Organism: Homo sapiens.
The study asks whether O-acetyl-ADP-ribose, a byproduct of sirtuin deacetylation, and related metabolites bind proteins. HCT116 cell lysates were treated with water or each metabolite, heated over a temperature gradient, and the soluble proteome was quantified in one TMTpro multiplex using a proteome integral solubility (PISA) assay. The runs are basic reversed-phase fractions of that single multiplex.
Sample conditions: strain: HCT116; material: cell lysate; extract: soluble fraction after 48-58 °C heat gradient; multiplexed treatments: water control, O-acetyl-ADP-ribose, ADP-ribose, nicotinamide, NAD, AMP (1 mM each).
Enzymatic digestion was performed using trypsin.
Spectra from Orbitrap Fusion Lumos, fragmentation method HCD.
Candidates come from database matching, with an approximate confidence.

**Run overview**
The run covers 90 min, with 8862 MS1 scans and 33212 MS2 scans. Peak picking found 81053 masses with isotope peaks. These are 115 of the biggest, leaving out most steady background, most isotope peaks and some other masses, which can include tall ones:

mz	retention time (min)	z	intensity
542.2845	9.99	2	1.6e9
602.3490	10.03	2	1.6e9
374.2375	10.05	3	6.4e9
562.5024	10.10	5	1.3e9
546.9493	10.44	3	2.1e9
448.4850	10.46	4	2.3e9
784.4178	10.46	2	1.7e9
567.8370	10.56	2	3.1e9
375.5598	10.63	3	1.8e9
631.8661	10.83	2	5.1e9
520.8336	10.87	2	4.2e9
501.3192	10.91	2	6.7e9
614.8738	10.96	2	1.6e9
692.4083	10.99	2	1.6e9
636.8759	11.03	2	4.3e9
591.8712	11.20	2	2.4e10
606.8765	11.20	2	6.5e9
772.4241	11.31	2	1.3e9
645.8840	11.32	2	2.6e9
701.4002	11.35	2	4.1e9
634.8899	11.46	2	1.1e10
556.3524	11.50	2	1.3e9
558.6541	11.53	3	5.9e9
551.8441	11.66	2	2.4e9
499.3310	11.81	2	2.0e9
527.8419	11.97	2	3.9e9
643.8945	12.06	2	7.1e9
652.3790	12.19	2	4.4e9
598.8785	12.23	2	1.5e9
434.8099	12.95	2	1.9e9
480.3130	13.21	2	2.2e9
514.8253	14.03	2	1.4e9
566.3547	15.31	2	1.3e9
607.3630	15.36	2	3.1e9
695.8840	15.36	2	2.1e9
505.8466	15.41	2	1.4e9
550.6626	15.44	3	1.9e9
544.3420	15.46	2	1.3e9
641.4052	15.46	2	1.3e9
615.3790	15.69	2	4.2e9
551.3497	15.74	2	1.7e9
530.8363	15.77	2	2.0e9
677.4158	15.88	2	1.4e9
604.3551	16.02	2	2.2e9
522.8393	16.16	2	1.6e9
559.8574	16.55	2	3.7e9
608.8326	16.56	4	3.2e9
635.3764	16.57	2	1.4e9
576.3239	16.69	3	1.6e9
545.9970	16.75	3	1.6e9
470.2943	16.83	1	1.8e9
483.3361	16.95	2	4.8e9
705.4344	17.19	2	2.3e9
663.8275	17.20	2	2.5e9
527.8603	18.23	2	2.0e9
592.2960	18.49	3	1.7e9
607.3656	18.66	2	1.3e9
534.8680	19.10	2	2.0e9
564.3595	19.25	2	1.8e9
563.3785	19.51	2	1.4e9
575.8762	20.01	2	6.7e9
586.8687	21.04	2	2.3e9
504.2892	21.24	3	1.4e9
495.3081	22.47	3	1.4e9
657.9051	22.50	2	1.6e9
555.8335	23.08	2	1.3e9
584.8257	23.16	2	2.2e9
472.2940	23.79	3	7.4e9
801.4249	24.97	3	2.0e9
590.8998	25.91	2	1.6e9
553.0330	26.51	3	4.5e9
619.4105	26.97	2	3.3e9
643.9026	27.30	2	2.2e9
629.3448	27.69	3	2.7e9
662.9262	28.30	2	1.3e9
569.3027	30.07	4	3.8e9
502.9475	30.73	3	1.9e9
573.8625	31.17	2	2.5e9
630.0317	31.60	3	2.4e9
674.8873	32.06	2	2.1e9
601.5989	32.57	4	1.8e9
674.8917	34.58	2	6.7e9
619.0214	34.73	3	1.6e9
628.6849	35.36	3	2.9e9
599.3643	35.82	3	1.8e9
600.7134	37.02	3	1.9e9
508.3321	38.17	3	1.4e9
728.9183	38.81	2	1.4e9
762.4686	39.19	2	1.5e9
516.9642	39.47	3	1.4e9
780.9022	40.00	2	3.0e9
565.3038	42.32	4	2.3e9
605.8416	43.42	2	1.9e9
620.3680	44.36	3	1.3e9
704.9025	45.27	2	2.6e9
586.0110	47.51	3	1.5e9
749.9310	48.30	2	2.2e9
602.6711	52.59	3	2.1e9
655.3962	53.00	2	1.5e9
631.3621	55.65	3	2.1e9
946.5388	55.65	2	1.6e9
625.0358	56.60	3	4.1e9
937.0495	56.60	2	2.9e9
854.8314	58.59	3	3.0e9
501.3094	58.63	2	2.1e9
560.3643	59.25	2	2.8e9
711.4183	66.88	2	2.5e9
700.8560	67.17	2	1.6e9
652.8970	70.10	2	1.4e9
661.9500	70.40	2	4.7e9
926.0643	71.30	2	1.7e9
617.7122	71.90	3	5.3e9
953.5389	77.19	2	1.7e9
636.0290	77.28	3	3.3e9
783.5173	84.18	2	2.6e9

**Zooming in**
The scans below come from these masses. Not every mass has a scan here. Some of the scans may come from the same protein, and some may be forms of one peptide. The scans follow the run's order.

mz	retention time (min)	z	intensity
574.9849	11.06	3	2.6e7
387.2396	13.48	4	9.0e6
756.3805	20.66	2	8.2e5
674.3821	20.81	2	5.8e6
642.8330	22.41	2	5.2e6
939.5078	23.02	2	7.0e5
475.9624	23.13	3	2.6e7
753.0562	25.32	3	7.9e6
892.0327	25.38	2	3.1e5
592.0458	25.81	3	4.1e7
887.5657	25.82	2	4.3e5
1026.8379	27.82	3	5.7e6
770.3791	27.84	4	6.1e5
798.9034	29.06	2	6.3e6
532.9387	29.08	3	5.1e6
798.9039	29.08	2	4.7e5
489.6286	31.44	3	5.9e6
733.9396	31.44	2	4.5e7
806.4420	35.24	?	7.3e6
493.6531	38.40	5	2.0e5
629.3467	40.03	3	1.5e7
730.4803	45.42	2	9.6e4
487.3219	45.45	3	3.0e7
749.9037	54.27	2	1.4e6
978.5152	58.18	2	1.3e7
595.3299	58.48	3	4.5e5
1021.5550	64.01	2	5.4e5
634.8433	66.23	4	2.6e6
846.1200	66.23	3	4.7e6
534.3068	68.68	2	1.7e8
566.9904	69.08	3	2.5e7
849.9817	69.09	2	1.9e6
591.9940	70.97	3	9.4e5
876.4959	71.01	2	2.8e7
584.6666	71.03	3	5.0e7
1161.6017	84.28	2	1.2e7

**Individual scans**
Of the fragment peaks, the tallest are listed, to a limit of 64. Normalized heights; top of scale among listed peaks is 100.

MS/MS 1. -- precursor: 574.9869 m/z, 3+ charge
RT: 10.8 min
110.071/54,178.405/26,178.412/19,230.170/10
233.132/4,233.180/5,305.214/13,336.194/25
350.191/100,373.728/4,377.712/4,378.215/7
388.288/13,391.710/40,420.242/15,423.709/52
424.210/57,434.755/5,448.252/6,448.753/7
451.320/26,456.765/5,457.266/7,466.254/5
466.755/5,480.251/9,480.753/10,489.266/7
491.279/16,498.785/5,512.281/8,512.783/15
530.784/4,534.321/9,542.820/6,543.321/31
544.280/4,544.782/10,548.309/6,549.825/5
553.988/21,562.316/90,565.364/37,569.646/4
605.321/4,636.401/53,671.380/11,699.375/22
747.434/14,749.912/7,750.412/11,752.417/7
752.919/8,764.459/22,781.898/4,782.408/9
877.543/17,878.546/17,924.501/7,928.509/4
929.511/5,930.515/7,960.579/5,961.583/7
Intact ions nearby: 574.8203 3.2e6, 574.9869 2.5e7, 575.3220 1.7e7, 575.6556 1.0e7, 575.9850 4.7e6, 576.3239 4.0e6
Likeliest peptide: [+304.2071]-DAAHM[+15.9949]LQANK[+304.2071] (confident)
Fragment annotation:
y1: 451.32
y2: 565.36
y3: 636.40
y4: 764.46
y5: 877.54
b1: 420.24
b2: 491.28
b3: 562.32
b4: 699.38
b4^2: 350.19
b5^2: 423.71
b6^2: 480.25
b7^2: 544.28
y4-NH3: 747.43
y6-CH4SO: 960.58
b5-CH4SO: 782.41
a3: 534.32
a4: 671.38
immonium H: 110.07
intact tag: 305.21
b6^2 iso1: 480.75
y5 iso1: 878.55

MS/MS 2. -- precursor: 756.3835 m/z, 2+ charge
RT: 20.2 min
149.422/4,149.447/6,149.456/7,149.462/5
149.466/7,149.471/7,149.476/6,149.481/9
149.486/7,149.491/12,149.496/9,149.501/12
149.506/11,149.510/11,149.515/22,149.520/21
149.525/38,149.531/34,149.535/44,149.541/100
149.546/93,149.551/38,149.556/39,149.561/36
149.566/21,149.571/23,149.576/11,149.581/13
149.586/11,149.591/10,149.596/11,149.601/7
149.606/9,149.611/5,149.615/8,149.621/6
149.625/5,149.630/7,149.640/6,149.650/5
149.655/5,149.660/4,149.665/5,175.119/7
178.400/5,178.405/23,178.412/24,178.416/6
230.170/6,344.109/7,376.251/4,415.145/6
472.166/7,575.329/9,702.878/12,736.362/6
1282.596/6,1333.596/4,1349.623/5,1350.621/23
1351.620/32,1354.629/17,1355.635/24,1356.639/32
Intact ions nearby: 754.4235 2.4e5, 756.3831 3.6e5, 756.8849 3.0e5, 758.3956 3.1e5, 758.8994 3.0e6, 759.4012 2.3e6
Likeliest peptide: [+304.2071]-AC[+57.0215]AEVSQWTR (doubtful)
Fragment annotation:
y1: 175.12
b1: 376.25
b4: 736.36

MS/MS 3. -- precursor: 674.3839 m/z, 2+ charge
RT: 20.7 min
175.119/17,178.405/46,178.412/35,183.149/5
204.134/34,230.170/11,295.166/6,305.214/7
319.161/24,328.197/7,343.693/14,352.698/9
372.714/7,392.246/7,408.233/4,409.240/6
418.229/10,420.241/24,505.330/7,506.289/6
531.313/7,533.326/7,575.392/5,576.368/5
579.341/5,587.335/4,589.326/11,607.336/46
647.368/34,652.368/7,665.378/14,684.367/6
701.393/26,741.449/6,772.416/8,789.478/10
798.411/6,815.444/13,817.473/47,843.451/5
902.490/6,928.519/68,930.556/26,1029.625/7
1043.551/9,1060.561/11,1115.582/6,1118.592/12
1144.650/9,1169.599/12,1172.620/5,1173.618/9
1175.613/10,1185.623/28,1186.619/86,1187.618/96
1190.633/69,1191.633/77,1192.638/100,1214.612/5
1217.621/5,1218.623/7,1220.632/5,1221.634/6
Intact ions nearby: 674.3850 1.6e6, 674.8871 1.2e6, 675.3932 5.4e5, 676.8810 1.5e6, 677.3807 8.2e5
Likeliest peptide: [+304.2071]-DLNPASTGLR (confident)
Fragment annotation:
y1: 175.12
y7: 701.39
y9: 928.52
b1: 420.24
b2: 533.33
b3: 647.37
b6: 902.49
b8: 1060.56
y3-NH3: 328.20
y7-NH3: 684.37
y8-NH3: 798.41
a1: 392.25
a2: 505.33
precursor-H2O^2: 665.38
intact tag: 305.21

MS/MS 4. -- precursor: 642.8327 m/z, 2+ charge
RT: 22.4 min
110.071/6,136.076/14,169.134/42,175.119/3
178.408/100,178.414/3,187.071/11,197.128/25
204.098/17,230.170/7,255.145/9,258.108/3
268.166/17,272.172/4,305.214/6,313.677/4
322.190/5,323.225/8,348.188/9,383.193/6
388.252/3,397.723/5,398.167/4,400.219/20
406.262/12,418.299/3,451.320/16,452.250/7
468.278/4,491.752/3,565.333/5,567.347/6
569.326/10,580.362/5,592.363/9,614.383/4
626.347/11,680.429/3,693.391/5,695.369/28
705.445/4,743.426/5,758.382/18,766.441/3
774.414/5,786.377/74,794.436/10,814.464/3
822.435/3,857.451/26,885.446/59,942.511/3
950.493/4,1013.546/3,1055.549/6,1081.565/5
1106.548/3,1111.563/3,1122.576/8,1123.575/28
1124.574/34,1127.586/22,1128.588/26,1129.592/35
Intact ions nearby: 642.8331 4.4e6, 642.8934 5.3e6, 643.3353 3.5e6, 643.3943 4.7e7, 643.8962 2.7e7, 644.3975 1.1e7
Likeliest peptide: [+304.2071]-TYGC[+57.0215]VPVAN (confident)
Fragment annotation:
y2: 204.10
y4: 400.22
b1: 406.26
b2: 569.33
b3: 626.35
b4: 786.38
b5: 885.45
b7: 1081.57
y2-NH3: 187.07
y4-NH3: 383.19
a4: 758.38
a5: 857.45
internal PVA: 268.17
immonium Y: 136.08
intact tag: 305.21

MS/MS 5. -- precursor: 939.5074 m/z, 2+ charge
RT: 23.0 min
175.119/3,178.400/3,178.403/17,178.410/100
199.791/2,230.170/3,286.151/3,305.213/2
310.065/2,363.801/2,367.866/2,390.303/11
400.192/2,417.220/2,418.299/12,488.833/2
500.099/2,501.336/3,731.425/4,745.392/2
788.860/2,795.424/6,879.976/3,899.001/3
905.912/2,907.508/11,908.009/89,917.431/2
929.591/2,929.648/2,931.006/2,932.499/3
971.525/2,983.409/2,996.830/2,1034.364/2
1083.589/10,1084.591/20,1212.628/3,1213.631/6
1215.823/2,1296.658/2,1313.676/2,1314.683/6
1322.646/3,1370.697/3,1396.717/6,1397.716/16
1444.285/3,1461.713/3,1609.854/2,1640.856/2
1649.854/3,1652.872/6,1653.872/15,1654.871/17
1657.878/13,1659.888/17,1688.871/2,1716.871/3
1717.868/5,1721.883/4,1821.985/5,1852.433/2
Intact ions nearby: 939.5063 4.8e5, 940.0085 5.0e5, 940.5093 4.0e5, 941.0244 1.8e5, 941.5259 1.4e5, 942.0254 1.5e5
Likeliest peptide: [+304.2071]-IM[+15.9949]TEPQITQVNQR (fairly confident)
Fragment annotation:
y1: 175.12
y3: 417.22
y6: 745.39
y9: 1083.59
y10: 1212.63
y11: 1313.68
b1: 418.30
b4: 795.42
y2-NH3: 286.15
y3-NH3: 400.19
y11-NH3: 1296.66
y12-CH4SO: 1396.72
b2-CH4SO: 501.34
b4-CH4SO: 731.43
a1: 390.30
precursor-CH4SO^2: 907.51
intact tag: 305.21

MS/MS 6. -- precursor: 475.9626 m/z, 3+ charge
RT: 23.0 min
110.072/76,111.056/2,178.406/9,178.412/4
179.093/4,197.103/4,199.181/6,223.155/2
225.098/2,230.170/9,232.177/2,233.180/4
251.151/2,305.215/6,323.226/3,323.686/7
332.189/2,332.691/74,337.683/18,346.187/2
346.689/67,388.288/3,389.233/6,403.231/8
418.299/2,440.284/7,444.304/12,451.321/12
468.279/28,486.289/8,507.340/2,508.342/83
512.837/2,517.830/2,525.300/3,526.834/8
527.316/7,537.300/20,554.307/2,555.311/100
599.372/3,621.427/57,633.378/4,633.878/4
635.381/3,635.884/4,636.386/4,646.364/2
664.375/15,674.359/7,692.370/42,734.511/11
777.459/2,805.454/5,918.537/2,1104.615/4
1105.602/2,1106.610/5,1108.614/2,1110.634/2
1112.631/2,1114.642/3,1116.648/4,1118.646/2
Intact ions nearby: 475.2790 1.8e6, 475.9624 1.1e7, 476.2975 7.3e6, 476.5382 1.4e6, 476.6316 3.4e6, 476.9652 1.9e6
Likeliest peptide: [+304.2071]-YSHLIGK[+304.2071] (confident)
Fragment annotation:
y1: 451.32
y2: 508.34
y3: 621.43
y4: 734.51
b1: 468.28
b2: 555.31
b3: 692.37
b3^2: 346.69
b4: 805.45
b4^2: 403.23
b5: 918.54
b2-H2O: 537.30
b3-H2O: 674.36
b3-H2O^2: 337.68
a1: 440.28
a2: 527.32
a3: 664.38
a4: 777.46
internal SH-CO: 197.10
internal HL-CO: 223.16
internal SH: 225.10
internal HL: 251.15
immonium H: 110.07
intact tag: 305.22

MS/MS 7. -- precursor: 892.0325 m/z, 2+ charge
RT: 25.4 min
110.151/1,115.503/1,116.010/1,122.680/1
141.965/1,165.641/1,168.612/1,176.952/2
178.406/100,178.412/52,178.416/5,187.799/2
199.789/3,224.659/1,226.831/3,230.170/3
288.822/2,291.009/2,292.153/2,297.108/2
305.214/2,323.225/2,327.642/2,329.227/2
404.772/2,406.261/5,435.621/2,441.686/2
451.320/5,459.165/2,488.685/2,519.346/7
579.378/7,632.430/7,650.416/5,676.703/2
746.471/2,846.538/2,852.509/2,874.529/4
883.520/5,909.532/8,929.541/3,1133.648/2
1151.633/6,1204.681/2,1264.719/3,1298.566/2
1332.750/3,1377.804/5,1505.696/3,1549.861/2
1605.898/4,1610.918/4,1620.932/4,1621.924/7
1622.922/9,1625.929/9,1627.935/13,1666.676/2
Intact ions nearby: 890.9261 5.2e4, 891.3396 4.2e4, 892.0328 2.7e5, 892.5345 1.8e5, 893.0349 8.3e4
Likeliest peptide: [+304.2071]-TLLNQGTTAQK[+304.2071] (confident)
Fragment annotation:
y1: 451.32
y2: 579.38
y3: 650.42
y5: 852.51
y6: 909.53
y8: 1151.63
y9: 1264.72
y10: 1377.80
b1: 406.26
b2: 519.35
b3: 632.43
b4: 746.47
b5: 874.53
b8: 1133.65
b9: 1204.68
b10: 1332.75
a5: 846.54
precursor-NH3^2: 883.52
intact tag: 305.21

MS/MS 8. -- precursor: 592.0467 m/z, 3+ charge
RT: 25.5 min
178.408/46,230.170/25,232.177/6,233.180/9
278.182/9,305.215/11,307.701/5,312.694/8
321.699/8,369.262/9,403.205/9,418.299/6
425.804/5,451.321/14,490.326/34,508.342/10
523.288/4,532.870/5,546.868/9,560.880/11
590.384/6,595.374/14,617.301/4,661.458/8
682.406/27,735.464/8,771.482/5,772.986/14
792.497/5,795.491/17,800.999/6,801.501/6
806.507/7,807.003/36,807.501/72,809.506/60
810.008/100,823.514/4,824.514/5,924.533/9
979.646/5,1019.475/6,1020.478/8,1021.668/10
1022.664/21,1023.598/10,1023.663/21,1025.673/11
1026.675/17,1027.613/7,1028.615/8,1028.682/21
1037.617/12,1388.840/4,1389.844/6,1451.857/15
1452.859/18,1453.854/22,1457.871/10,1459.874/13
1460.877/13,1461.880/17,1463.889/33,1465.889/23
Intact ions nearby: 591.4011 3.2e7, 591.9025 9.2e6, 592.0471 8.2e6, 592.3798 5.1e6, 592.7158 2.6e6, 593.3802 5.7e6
Likeliest peptide: [+304.2071]-K[+304.2071]LEISSGK[+304.2071] (confident)
Fragment annotation:
y1: 451.32
y2: 508.34
y3: 595.37
y4: 682.41
y5: 795.49
y6: 924.53
y7: 1037.62
b1^2: 369.26
b2^2: 425.80
b3: 979.65
b3^2: 490.33
b4^2: 546.87
b5^2: 590.38
intact tag: 305.22

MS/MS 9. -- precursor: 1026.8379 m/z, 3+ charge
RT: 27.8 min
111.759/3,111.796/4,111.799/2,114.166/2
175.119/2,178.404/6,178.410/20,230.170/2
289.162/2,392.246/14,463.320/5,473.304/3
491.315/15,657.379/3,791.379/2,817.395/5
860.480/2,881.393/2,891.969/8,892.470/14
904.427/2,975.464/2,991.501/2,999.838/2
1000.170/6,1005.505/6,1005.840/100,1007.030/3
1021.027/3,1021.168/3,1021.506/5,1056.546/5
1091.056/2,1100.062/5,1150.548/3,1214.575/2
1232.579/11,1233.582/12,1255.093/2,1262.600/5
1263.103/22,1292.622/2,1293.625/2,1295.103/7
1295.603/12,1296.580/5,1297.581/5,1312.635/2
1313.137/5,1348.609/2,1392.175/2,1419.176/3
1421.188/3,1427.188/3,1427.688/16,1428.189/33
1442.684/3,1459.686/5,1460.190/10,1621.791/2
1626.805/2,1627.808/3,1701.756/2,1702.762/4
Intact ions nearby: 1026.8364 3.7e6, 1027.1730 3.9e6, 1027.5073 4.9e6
Likeliest peptide: [+304.2071]-SVPQSGPTVRPQEDAWASPGAYGM[+15.9949]GGR (fairly confident)
Fragment annotation:
y1: 175.12
y3: 289.16
y9: 881.39
y13: 1296.58
b1: 392.25
b2: 491.32
b6: 860.48
b10^2: 657.38
b14^2: 891.97
y9-CH4SO: 817.40
y10-CH4SO: 904.43
y11-CH4SO: 975.46
y13-CH4SO: 1232.58
y17-CH4SO: 1701.76
b2-H2O: 473.30
b18-NH3^2: 1091.06
a2: 463.32
precursor-CH4SO^3: 1005.51
precursor-NH3^3: 1021.17
b14^2 iso1: 892.47
precursor-NH3^3 iso1: 1021.51
y13-CH4SO iso1: 1233.58
y13 iso1: 1297.58
y17-CH4SO iso1: 1702.76

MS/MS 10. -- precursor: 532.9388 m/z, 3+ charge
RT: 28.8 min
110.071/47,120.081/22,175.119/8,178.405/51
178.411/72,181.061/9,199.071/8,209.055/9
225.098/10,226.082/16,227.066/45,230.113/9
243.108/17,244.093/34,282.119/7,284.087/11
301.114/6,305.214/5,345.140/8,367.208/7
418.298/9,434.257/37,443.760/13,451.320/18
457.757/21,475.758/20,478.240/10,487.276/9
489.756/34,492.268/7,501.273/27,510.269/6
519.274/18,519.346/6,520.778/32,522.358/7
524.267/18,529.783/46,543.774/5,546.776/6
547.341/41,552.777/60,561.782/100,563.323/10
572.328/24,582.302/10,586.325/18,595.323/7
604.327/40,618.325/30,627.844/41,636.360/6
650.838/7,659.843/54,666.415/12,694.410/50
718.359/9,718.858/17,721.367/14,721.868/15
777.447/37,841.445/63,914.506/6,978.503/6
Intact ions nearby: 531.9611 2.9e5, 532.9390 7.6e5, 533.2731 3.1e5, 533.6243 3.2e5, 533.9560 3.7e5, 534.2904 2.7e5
Likeliest peptide: [+304.2071]-EIFM[+15.9949]HSGLTQN (confident)
Fragment annotation:
b1: 434.26
b2: 547.34
b3: 694.41
b4: 841.45
b5: 978.50
b5^2: 489.76
b7^2: 561.78
b8^2: 618.33
y2-H2O: 243.11
y2-NH3: 244.09
y3-NH3: 345.14
b4-CH4SO: 777.45
b5-CH4SO: 914.51
b6-H2O^2: 524.27
b7-H2O^2: 552.78
b9-H2O^2: 659.84
a2: 519.35
a3: 666.42
internal HS: 225.10
internal TQ: 230.11
internal HSG: 282.12
immonium H: 110.07
immonium F: 120.08
intact tag: 305.21

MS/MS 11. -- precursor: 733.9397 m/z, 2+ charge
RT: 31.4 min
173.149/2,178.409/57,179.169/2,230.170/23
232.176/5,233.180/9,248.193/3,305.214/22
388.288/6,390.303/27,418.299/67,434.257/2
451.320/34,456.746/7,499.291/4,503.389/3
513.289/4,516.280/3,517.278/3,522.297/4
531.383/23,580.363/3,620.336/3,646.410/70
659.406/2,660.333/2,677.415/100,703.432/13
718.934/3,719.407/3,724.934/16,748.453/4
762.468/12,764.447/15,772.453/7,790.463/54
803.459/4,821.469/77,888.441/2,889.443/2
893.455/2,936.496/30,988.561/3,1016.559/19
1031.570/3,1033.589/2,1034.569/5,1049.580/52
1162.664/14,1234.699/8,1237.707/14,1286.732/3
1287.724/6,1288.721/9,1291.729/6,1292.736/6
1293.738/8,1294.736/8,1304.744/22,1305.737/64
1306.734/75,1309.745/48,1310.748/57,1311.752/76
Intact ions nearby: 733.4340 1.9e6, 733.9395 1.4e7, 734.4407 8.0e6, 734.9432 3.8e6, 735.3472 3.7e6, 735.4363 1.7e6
Likeliest peptide: [+304.2071]-ILDGSPEK[+304.2071] (confident)
Fragment annotation:
y1: 451.32
y2: 580.36
y3: 677.42
y4: 764.45
y5: 821.47
y6: 936.50
y7: 1049.58
b1: 418.30
b2: 531.38
b3: 646.41
b4: 703.43
b5: 790.46
b7: 1016.56
y3-H2O: 659.41
y5-H2O: 803.46
y7-H2O: 1031.57
b5-H2O: 772.45
a1: 390.30
a2: 503.39
a5: 762.47
a7: 988.56
precursor-H2O^2: 724.93
intact tag: 305.21

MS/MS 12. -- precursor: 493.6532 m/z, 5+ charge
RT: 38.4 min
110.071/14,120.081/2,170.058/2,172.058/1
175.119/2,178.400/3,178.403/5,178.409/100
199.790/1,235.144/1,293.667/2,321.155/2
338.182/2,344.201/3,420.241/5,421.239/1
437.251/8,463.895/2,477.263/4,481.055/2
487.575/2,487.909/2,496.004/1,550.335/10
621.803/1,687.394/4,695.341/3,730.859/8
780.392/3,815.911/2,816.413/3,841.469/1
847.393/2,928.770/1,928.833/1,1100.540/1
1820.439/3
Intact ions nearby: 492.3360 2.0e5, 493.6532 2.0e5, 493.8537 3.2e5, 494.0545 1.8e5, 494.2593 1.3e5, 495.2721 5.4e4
Likeliest peptide: [+304.2071]-DGHLDRDEFAVAM[+15.9949]HLVYR (confident)
Fragment annotation:
y1: 175.12
y2: 338.18
y3: 437.25
y4: 550.34
y5: 687.39
y5^2: 344.20
b1: 420.24
b2: 477.26
b8^2: 621.80
b9^2: 695.34
b9^3: 463.90
b10^2: 730.86
b10^3: 487.58
b11^2: 780.39
b12^2: 815.91
y2-NH3: 321.16
y7-CH4SO: 841.47
immonium H: 110.07
immonium F: 120.08
b10^3 iso1: 487.91
b12^2 iso1: 816.41

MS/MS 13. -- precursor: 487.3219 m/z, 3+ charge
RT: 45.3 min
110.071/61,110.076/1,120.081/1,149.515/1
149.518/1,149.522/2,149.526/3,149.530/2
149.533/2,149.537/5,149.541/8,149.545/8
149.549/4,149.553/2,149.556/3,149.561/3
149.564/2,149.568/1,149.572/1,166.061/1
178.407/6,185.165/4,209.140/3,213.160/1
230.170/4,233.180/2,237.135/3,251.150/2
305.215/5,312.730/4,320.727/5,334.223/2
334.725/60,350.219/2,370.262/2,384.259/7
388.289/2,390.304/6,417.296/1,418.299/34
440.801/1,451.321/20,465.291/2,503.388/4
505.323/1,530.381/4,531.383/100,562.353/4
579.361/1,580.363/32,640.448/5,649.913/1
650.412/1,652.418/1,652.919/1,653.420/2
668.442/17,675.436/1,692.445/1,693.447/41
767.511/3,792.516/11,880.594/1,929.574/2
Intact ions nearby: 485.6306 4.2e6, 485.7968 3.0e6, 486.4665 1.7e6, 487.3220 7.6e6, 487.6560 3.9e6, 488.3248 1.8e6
Likeliest peptide: [+304.2071]-IIHVLEK[+304.2071] (confident)
Fragment annotation:
y1: 451.32
y2: 580.36
y3: 693.45
y4: 792.52
y5: 929.57
y5^2: 465.29
b1: 418.30
b2: 531.38
b3: 668.44
b3^2: 334.73
b4: 767.51
b4^2: 384.26
b5: 880.59
b5^2: 440.80
b6^2: 505.32
y2-H2O: 562.35
y3-H2O: 675.44
a1: 390.30
a2: 503.39
a3: 640.45
internal VL-CO: 185.17
internal HV-CO: 209.14
internal VL: 213.16
internal HV: 237.14
internal IH: 251.15
internal IHV: 350.22
immonium H: 110.07
intact tag: 305.22

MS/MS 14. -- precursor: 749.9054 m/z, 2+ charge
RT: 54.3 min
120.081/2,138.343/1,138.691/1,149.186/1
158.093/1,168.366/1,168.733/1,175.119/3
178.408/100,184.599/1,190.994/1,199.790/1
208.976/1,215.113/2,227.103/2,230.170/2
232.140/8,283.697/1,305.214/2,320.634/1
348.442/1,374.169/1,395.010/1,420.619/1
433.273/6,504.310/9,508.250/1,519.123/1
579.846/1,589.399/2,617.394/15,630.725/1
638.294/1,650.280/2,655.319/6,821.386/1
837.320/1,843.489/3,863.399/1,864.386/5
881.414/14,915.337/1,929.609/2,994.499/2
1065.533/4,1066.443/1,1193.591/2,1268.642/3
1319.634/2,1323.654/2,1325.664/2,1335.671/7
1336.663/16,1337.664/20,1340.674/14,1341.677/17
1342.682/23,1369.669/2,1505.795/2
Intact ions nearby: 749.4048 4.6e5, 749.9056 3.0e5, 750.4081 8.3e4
Likeliest peptide: [+304.2071]-QAIPEFFEGR isolated at M+1 (confident)
Fragment annotation:
y1: 175.12
y2: 232.14
y4: 508.25
y5: 655.32
y7: 881.41
y8: 994.50
y9: 1065.53
b1: 433.27
b2: 504.31
b3: 617.39
b5: 843.49
y1-NH3: 158.09
y2-NH3: 215.11
y5-NH3: 638.29
y7-H2O: 863.40
y7-NH3: 864.39
a3: 589.40
internal PEF: 374.17
internal PEFFE: 650.28
immonium F: 120.08
intact tag: 305.21

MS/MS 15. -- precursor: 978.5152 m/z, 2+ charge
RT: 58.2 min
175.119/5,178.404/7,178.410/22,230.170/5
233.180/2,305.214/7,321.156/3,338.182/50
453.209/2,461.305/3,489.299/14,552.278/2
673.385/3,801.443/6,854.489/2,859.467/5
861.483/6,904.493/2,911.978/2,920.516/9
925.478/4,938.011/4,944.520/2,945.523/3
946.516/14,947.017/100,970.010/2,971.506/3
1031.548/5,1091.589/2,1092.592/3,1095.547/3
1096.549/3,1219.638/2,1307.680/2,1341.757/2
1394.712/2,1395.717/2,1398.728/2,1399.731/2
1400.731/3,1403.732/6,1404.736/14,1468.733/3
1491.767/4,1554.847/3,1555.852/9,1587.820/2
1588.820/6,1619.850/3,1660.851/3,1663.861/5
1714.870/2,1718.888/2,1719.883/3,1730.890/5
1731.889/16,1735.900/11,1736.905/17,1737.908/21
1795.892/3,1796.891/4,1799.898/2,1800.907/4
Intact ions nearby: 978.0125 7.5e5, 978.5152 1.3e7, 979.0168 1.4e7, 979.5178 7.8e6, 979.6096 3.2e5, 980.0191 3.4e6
Likeliest peptide: [+304.2071]-PSPSQFM[+15.9949]PLVVDYR (confident)
Fragment annotation:
y1: 175.12
y2: 338.18
y3: 453.21
y4: 552.28
y7: 861.48
b2: 489.30
b4: 673.39
b5: 801.44
b7: 1095.55
y2-NH3: 321.16
y8-CH4SO: 944.52
y9-CH4SO: 1091.59
y12-CH4SO: 1403.73
b7-CH4SO: 1031.55
b12-CH4SO: 1554.85
a2: 461.31
precursor-CH4SO^2: 946.52
precursor-NH3^2: 970.01
intact tag: 305.21
y8-CH4SO iso1: 945.52
y9-CH4SO iso1: 1092.59
b7 iso1: 1096.55

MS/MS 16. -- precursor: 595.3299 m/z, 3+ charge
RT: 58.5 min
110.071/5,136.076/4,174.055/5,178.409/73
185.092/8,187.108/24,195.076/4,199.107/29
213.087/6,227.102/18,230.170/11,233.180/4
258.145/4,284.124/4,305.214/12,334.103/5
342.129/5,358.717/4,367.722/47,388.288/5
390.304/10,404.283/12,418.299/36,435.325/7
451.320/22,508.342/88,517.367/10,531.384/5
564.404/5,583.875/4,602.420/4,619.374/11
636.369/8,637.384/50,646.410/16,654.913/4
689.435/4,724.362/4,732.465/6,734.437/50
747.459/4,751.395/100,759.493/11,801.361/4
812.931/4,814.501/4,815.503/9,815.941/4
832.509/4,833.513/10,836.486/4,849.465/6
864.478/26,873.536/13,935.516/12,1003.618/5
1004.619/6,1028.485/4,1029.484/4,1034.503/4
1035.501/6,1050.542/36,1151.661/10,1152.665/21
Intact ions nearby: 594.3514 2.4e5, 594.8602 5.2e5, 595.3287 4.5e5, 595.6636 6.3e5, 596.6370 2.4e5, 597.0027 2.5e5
Likeliest peptide: [+304.2071]-IW[+31.9898]DLADPEGK[+304.2071] (fairly confident)
Fragment annotation:
y1: 451.32
y2: 508.34
y3: 637.38
y4: 734.44
y4^2: 367.72
y5: 849.47
b1: 418.30
b2: 636.37
b3: 751.40
b4: 864.48
b5: 935.52
b6: 1050.54
y3-H2O: 619.37
y4-H2O^2: 358.72
a1: 390.30
a4: 836.49
internal DP-CO: 185.09
internal PE-CO: 199.11
internal DP: 213.09
internal PE: 227.10
internal ADP: 284.12
internal W[+31.9898]D: 334.10
internal DPE: 342.13
intact tag: 305.21

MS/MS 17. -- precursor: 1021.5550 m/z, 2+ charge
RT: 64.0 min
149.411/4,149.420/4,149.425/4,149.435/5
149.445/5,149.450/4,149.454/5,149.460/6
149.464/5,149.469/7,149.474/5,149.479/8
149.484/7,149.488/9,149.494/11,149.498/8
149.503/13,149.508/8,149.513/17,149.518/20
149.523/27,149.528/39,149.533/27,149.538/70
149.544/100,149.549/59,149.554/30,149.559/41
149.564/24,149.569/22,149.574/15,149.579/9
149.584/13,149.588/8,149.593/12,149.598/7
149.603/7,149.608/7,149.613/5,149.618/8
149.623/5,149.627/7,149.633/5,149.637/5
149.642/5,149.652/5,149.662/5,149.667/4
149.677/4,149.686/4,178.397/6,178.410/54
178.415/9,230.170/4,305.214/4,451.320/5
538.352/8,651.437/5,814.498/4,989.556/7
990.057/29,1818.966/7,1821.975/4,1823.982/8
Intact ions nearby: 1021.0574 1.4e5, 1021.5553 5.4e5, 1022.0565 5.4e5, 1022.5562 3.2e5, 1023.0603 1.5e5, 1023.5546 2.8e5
Likeliest peptide: [+304.2071]-SRYDSIDSYLSK[+304.2071] (doubtful)
Fragment annotation:
y1: 451.32
y2: 538.35
y3: 651.44
y4: 814.50
intact tag: 305.21

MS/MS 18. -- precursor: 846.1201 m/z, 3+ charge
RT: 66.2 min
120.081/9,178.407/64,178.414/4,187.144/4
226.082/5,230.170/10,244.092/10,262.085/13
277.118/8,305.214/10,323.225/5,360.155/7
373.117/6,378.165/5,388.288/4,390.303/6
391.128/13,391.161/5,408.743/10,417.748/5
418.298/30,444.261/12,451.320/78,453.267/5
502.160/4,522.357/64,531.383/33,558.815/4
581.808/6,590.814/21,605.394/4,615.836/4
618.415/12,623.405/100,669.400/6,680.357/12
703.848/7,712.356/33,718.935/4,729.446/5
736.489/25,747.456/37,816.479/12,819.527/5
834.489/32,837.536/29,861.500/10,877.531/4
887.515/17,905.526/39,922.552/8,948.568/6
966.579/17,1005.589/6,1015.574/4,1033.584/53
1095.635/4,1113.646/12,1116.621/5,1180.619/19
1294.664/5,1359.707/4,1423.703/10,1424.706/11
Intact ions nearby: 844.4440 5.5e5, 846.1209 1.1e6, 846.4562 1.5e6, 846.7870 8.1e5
Likeliest peptide: [+304.2071]-IISESAQM[+15.9949]NEFETLTAK[+304.2071] (confident)
Fragment annotation:
y1: 451.32
y2: 522.36
y3: 623.41
y4: 736.49
y5: 837.54
y6: 966.58
y7: 1113.65
b1: 418.30
b2: 531.38
b3: 618.42
b4: 747.46
b5: 834.49
b6: 905.53
b7: 1033.58
b8: 1180.62
b9: 1294.66
b10: 1423.70
y3-H2O: 605.39
y5-H2O: 819.53
y6-H2O: 948.57
y7-H2O: 1095.64
b4-H2O: 729.45
b5-H2O: 816.48
b6-H2O: 887.52
b7-H2O: 1015.57
b8-CH4SO: 1116.62
b10-CH4SO: 1359.71
a1: 390.30
a6: 877.53
a7: 1005.59
internal NE-H2O: 226.08
internal NE: 244.09
internal M[+15.9949]N: 262.09
internal EF: 277.12
internal FET-H2O: 360.16
internal M[+15.9949]NE-H2O: 373.12
internal FET: 378.17
internal M[+15.9949]NE: 391.13
internal NEF: 391.16
immonium F: 120.08
intact tag: 305.21
b10 iso1: 1424.71

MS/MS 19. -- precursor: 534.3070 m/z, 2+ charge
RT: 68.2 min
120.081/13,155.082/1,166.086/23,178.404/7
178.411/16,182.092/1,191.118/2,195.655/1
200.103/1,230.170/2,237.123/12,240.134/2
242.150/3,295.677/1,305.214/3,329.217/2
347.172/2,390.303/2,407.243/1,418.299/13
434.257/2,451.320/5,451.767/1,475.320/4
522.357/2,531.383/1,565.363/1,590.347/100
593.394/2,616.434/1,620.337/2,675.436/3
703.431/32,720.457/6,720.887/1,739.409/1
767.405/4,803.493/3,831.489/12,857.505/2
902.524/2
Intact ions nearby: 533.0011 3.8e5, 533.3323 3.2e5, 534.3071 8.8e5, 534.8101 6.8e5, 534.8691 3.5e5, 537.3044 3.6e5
Likeliest peptide: no confident match

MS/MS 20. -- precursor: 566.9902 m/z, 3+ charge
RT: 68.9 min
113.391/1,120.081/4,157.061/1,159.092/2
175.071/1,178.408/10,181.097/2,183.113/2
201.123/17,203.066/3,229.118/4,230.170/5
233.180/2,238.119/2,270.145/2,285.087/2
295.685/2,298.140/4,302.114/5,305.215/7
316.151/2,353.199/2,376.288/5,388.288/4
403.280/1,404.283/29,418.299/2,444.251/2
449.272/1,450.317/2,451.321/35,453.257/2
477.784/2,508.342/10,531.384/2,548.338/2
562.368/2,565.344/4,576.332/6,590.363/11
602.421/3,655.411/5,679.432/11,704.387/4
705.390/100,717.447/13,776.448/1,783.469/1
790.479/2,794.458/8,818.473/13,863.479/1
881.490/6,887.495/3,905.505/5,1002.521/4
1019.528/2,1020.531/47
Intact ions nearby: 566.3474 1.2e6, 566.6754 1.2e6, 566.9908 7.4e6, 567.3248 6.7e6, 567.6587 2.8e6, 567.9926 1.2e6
Likeliest peptide: [+304.2071]-VWDLSDIDK[+304.2071] (confident)
Fragment annotation:
y1: 451.32
y3: 679.43
y4: 794.46
y5: 881.49
b1: 404.28
b2: 590.36
b3: 705.39
b4: 818.47
b5: 905.51
b6: 1020.53
y2-H2O: 548.34
y4-H2O: 776.45
y5-H2O: 863.48
b5-H2O: 887.50
b6-H2O: 1002.52
a1: 376.29
a2: 562.37
a4: 790.48
internal SD-CO: 175.07
internal LS-H2O: 183.11
internal LS: 201.12
internal SD: 203.07
internal DL: 229.12
internal DLS-H2O: 298.14
internal WD: 302.11
internal DLS: 316.15
immonium W: 159.09
intact tag: 305.22

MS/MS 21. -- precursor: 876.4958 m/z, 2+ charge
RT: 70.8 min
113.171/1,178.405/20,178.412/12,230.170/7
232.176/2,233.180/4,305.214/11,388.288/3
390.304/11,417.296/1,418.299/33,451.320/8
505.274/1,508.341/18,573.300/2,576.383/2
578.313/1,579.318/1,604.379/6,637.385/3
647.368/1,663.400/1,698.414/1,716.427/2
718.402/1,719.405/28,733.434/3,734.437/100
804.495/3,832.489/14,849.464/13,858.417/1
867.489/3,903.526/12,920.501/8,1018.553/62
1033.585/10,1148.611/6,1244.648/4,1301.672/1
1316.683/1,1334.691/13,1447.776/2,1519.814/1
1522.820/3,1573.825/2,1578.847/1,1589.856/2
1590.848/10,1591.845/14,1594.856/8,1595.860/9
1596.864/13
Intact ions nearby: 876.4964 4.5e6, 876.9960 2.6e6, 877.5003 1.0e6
Relative to scan 16, this peptide measures about 31.99 Da lighter. Recurring here: scan 16's b1, y1, y2, y3, y4 and y5. Moved by the same mass: scan 16's b2 to 604.38, b3 to 719.41, b4 to 832.49, b5 to 903.53, b6 to 1018.55.
Likeliest peptide: [+304.2071]-IWDLADPEGK[+304.2071] (confident)
Fragment annotation:
y1: 451.32
y2: 508.34
y3: 637.39
y4: 734.44
y5: 849.46
y6: 920.50
y7: 1033.59
y8: 1148.61
y9: 1334.69
b1: 418.30
b2: 604.38
b3: 719.41
b4: 832.49
b5: 903.53
b6: 1018.55
b8: 1244.65
b9: 1301.67
y4-H2O: 716.43
y9-H2O: 1316.68
a1: 390.30
a2: 576.38
a4: 804.50
precursor-H2O^2: 867.49
intact tag: 305.21

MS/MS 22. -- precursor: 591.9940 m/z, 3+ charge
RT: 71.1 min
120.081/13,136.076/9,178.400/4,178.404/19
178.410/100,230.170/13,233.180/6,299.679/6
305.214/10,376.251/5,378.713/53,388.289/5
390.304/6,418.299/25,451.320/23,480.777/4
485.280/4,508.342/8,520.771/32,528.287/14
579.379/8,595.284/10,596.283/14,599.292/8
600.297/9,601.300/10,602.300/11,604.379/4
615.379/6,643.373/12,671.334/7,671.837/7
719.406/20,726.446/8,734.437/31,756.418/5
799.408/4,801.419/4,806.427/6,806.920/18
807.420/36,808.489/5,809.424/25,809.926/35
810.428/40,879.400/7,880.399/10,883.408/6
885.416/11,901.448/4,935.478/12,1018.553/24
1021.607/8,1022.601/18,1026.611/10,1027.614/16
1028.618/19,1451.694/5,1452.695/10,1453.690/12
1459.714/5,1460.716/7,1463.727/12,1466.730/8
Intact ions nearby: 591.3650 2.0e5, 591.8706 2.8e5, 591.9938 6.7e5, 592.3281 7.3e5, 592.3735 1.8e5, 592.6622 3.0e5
Relative to scan 21, this peptide measures about 21.98 Da heavier. Shared peaks include scan 21's b1, b2, b3, b6, y1 and y2. Moved by the same mass: scan 21's y4 to 756.42.
Likeliest peptide: [+304.2071]-IWDLADPEGK[+304.2071] with a sodium ion in place of a proton (+21.982 Da) (unlocalised) (fairly confident)
Fragment annotation:
y1: 451.32
y2: 508.34
y4: 756.42
y4^2: 378.71
y7^2: 528.29
b1: 418.30
b2: 604.38
b3: 719.41
b6: 1018.55
a1: 390.30
intact tag: 305.21

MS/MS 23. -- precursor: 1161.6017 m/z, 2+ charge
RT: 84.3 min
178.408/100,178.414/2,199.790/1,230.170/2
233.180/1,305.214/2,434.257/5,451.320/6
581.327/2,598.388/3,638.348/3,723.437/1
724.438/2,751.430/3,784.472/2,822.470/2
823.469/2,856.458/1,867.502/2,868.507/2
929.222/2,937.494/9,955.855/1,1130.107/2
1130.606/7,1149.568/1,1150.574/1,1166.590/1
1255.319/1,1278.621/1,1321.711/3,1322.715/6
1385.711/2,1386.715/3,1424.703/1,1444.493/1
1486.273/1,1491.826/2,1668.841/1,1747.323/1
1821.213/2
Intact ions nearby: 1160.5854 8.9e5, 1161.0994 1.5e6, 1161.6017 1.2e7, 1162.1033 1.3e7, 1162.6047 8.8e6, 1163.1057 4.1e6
Likeliest peptide: [+304.2071]-EFGIADPDEIM[+15.9949]WFK[+304.2071] (confident)
Fragment annotation:
y1: 451.32
y2: 598.39
y3: 784.47
y8: 1385.71
b1: 434.26
b2: 581.33
b3: 638.35
b4: 751.43
b5: 822.47
b6: 937.49
b8: 1149.57
b9: 1278.62
y4-CH4SO: 867.50
y8-CH4SO: 1321.71
a4: 723.44
intact tag: 305.21
b5 iso1: 823.47
b8 iso1: 1150.57
y8 iso1: 1386.72

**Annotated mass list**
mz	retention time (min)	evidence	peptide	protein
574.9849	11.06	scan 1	[+304.2071]-DAAHM[+15.9949]LQANK[+304.2071]	SPAG7
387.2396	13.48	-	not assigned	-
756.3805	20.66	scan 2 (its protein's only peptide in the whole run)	[+304.2071]-AC[+57.0215]AEVSQWTR (only a guess)	GSTCD, if the peptide is right (rests on one peptide)
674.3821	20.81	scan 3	[+304.2071]-DLNPASTGLR	NFIC
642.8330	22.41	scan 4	[+304.2071]-TYGC[+57.0215]VPVAN	SPAG7
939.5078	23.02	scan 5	[+304.2071]-IM[+15.9949]TEPQITQVNQR	ACOX1
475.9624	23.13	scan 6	[+304.2071]-YSHLIGK[+304.2071]	SPAG7
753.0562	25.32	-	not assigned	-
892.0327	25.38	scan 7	[+304.2071]-TLLNQGTTAQK[+304.2071]	ACOX1
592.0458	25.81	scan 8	[+304.2071]-K[+304.2071]LEISSGK[+304.2071]	PNPT1
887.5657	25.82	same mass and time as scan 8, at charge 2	[+304.2071]-K[+304.2071]LEISSGK[+304.2071]	PNPT1
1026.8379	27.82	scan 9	[+304.2071]-SVPQSGPTVRPQEDAWASPGAYGM[+15.9949]GGR	BAG4
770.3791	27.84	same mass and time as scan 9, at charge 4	[+304.2071]-SVPQSGPTVRPQEDAWASPGAYGM[+15.9949]GGR	BAG4
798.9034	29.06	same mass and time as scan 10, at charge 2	[+304.2071]-EIFM[+15.9949]HSGLTQN	EPS15L1
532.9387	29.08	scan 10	[+304.2071]-EIFM[+15.9949]HSGLTQN	EPS15L1
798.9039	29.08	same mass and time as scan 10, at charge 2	[+304.2071]-EIFM[+15.9949]HSGLTQN	EPS15L1
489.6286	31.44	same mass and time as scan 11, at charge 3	[+304.2071]-ILDGSPEK[+304.2071]	ACOX1
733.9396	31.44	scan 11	[+304.2071]-ILDGSPEK[+304.2071]	ACOX1
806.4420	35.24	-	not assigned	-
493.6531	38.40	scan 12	[+304.2071]-DGHLDRDEFAVAM[+15.9949]HLVYR	EPS15L1
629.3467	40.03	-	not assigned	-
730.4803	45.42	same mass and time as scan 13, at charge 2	[+304.2071]-IIHVLEK[+304.2071]	BAG4
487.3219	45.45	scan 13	[+304.2071]-IIHVLEK[+304.2071]	BAG4
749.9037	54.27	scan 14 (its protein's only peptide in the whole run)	[+304.2071]-QAIPEFFEGR isolated at M+1	MYSM1 (rests on one peptide)
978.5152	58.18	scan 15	[+304.2071]-PSPSQFM[+15.9949]PLVVDYR	PNPT1
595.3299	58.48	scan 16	[+304.2071]-IW[+31.9898]DLADPEGK[+304.2071]	EPS15L1
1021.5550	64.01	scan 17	[+304.2071]-SRYDSIDSYLSK[+304.2071] (only a guess)	-
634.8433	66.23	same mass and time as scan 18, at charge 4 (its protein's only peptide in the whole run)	[+304.2071]-IISESAQM[+15.9949]NEFETLTAK[+304.2071]	KIF21A (rests on one peptide)
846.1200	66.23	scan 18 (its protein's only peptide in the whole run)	[+304.2071]-IISESAQM[+15.9949]NEFETLTAK[+304.2071]	KIF21A (rests on one peptide)
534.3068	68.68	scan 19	not assigned	-
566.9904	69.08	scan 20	[+304.2071]-VWDLSDIDK[+304.2071]	EPS15L1
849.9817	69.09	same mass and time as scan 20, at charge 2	[+304.2071]-VWDLSDIDK[+304.2071]	EPS15L1
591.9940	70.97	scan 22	[+304.2071]-IWDLADPEGK[+304.2071] plus a sodium ion in place of a proton (+21.982 Da), site not determined	EPS15L1
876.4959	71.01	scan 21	[+304.2071]-IWDLADPEGK[+304.2071]	EPS15L1
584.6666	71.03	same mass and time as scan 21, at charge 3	[+304.2071]-IWDLADPEGK[+304.2071]	EPS15L1
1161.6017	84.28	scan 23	[+304.2071]-EFGIADPDEIM[+15.9949]WFK[+304.2071]	ACOX1

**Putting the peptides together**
- Scans 1, 4 and 6: 3 peptides of Sperm-associated antigen 7 (SPAG7, O75391). These scans cover residues 167-173 and 178-196 of its 227 residues.
- Scans 5, 7, 11 and 23: 4 peptides of Peroxisomal acyl-coenzyme A oxidase 1 (ACOX1, Q15067). These scans cover residues 22-29, 76-89, 110-120 and 579-591 of its 660 residues.
- Scans 8 and 15: 2 peptides of Polyribonucleotide nucleotidyltransferase 1, mitochondrial (PNPT1, Q8TCS8). These scans cover residues 55-62 and 90-103 of its 783 residues.
- Scans 9 and 13: 2 peptides of BAG family molecular chaperone regulator 4 (BAG4, O95429). These scans cover residues 228-254 and 383-389 of its 457 residues.
- Scans 10, 12, 16, 20, 21 and 22: 4 peptides of Epidermal growth factor receptor substrate 15-like 1 (EPS15L1, Q9UBC2). These scans cover residues 56-65, 167-193 and 301-311 of its 864 residues.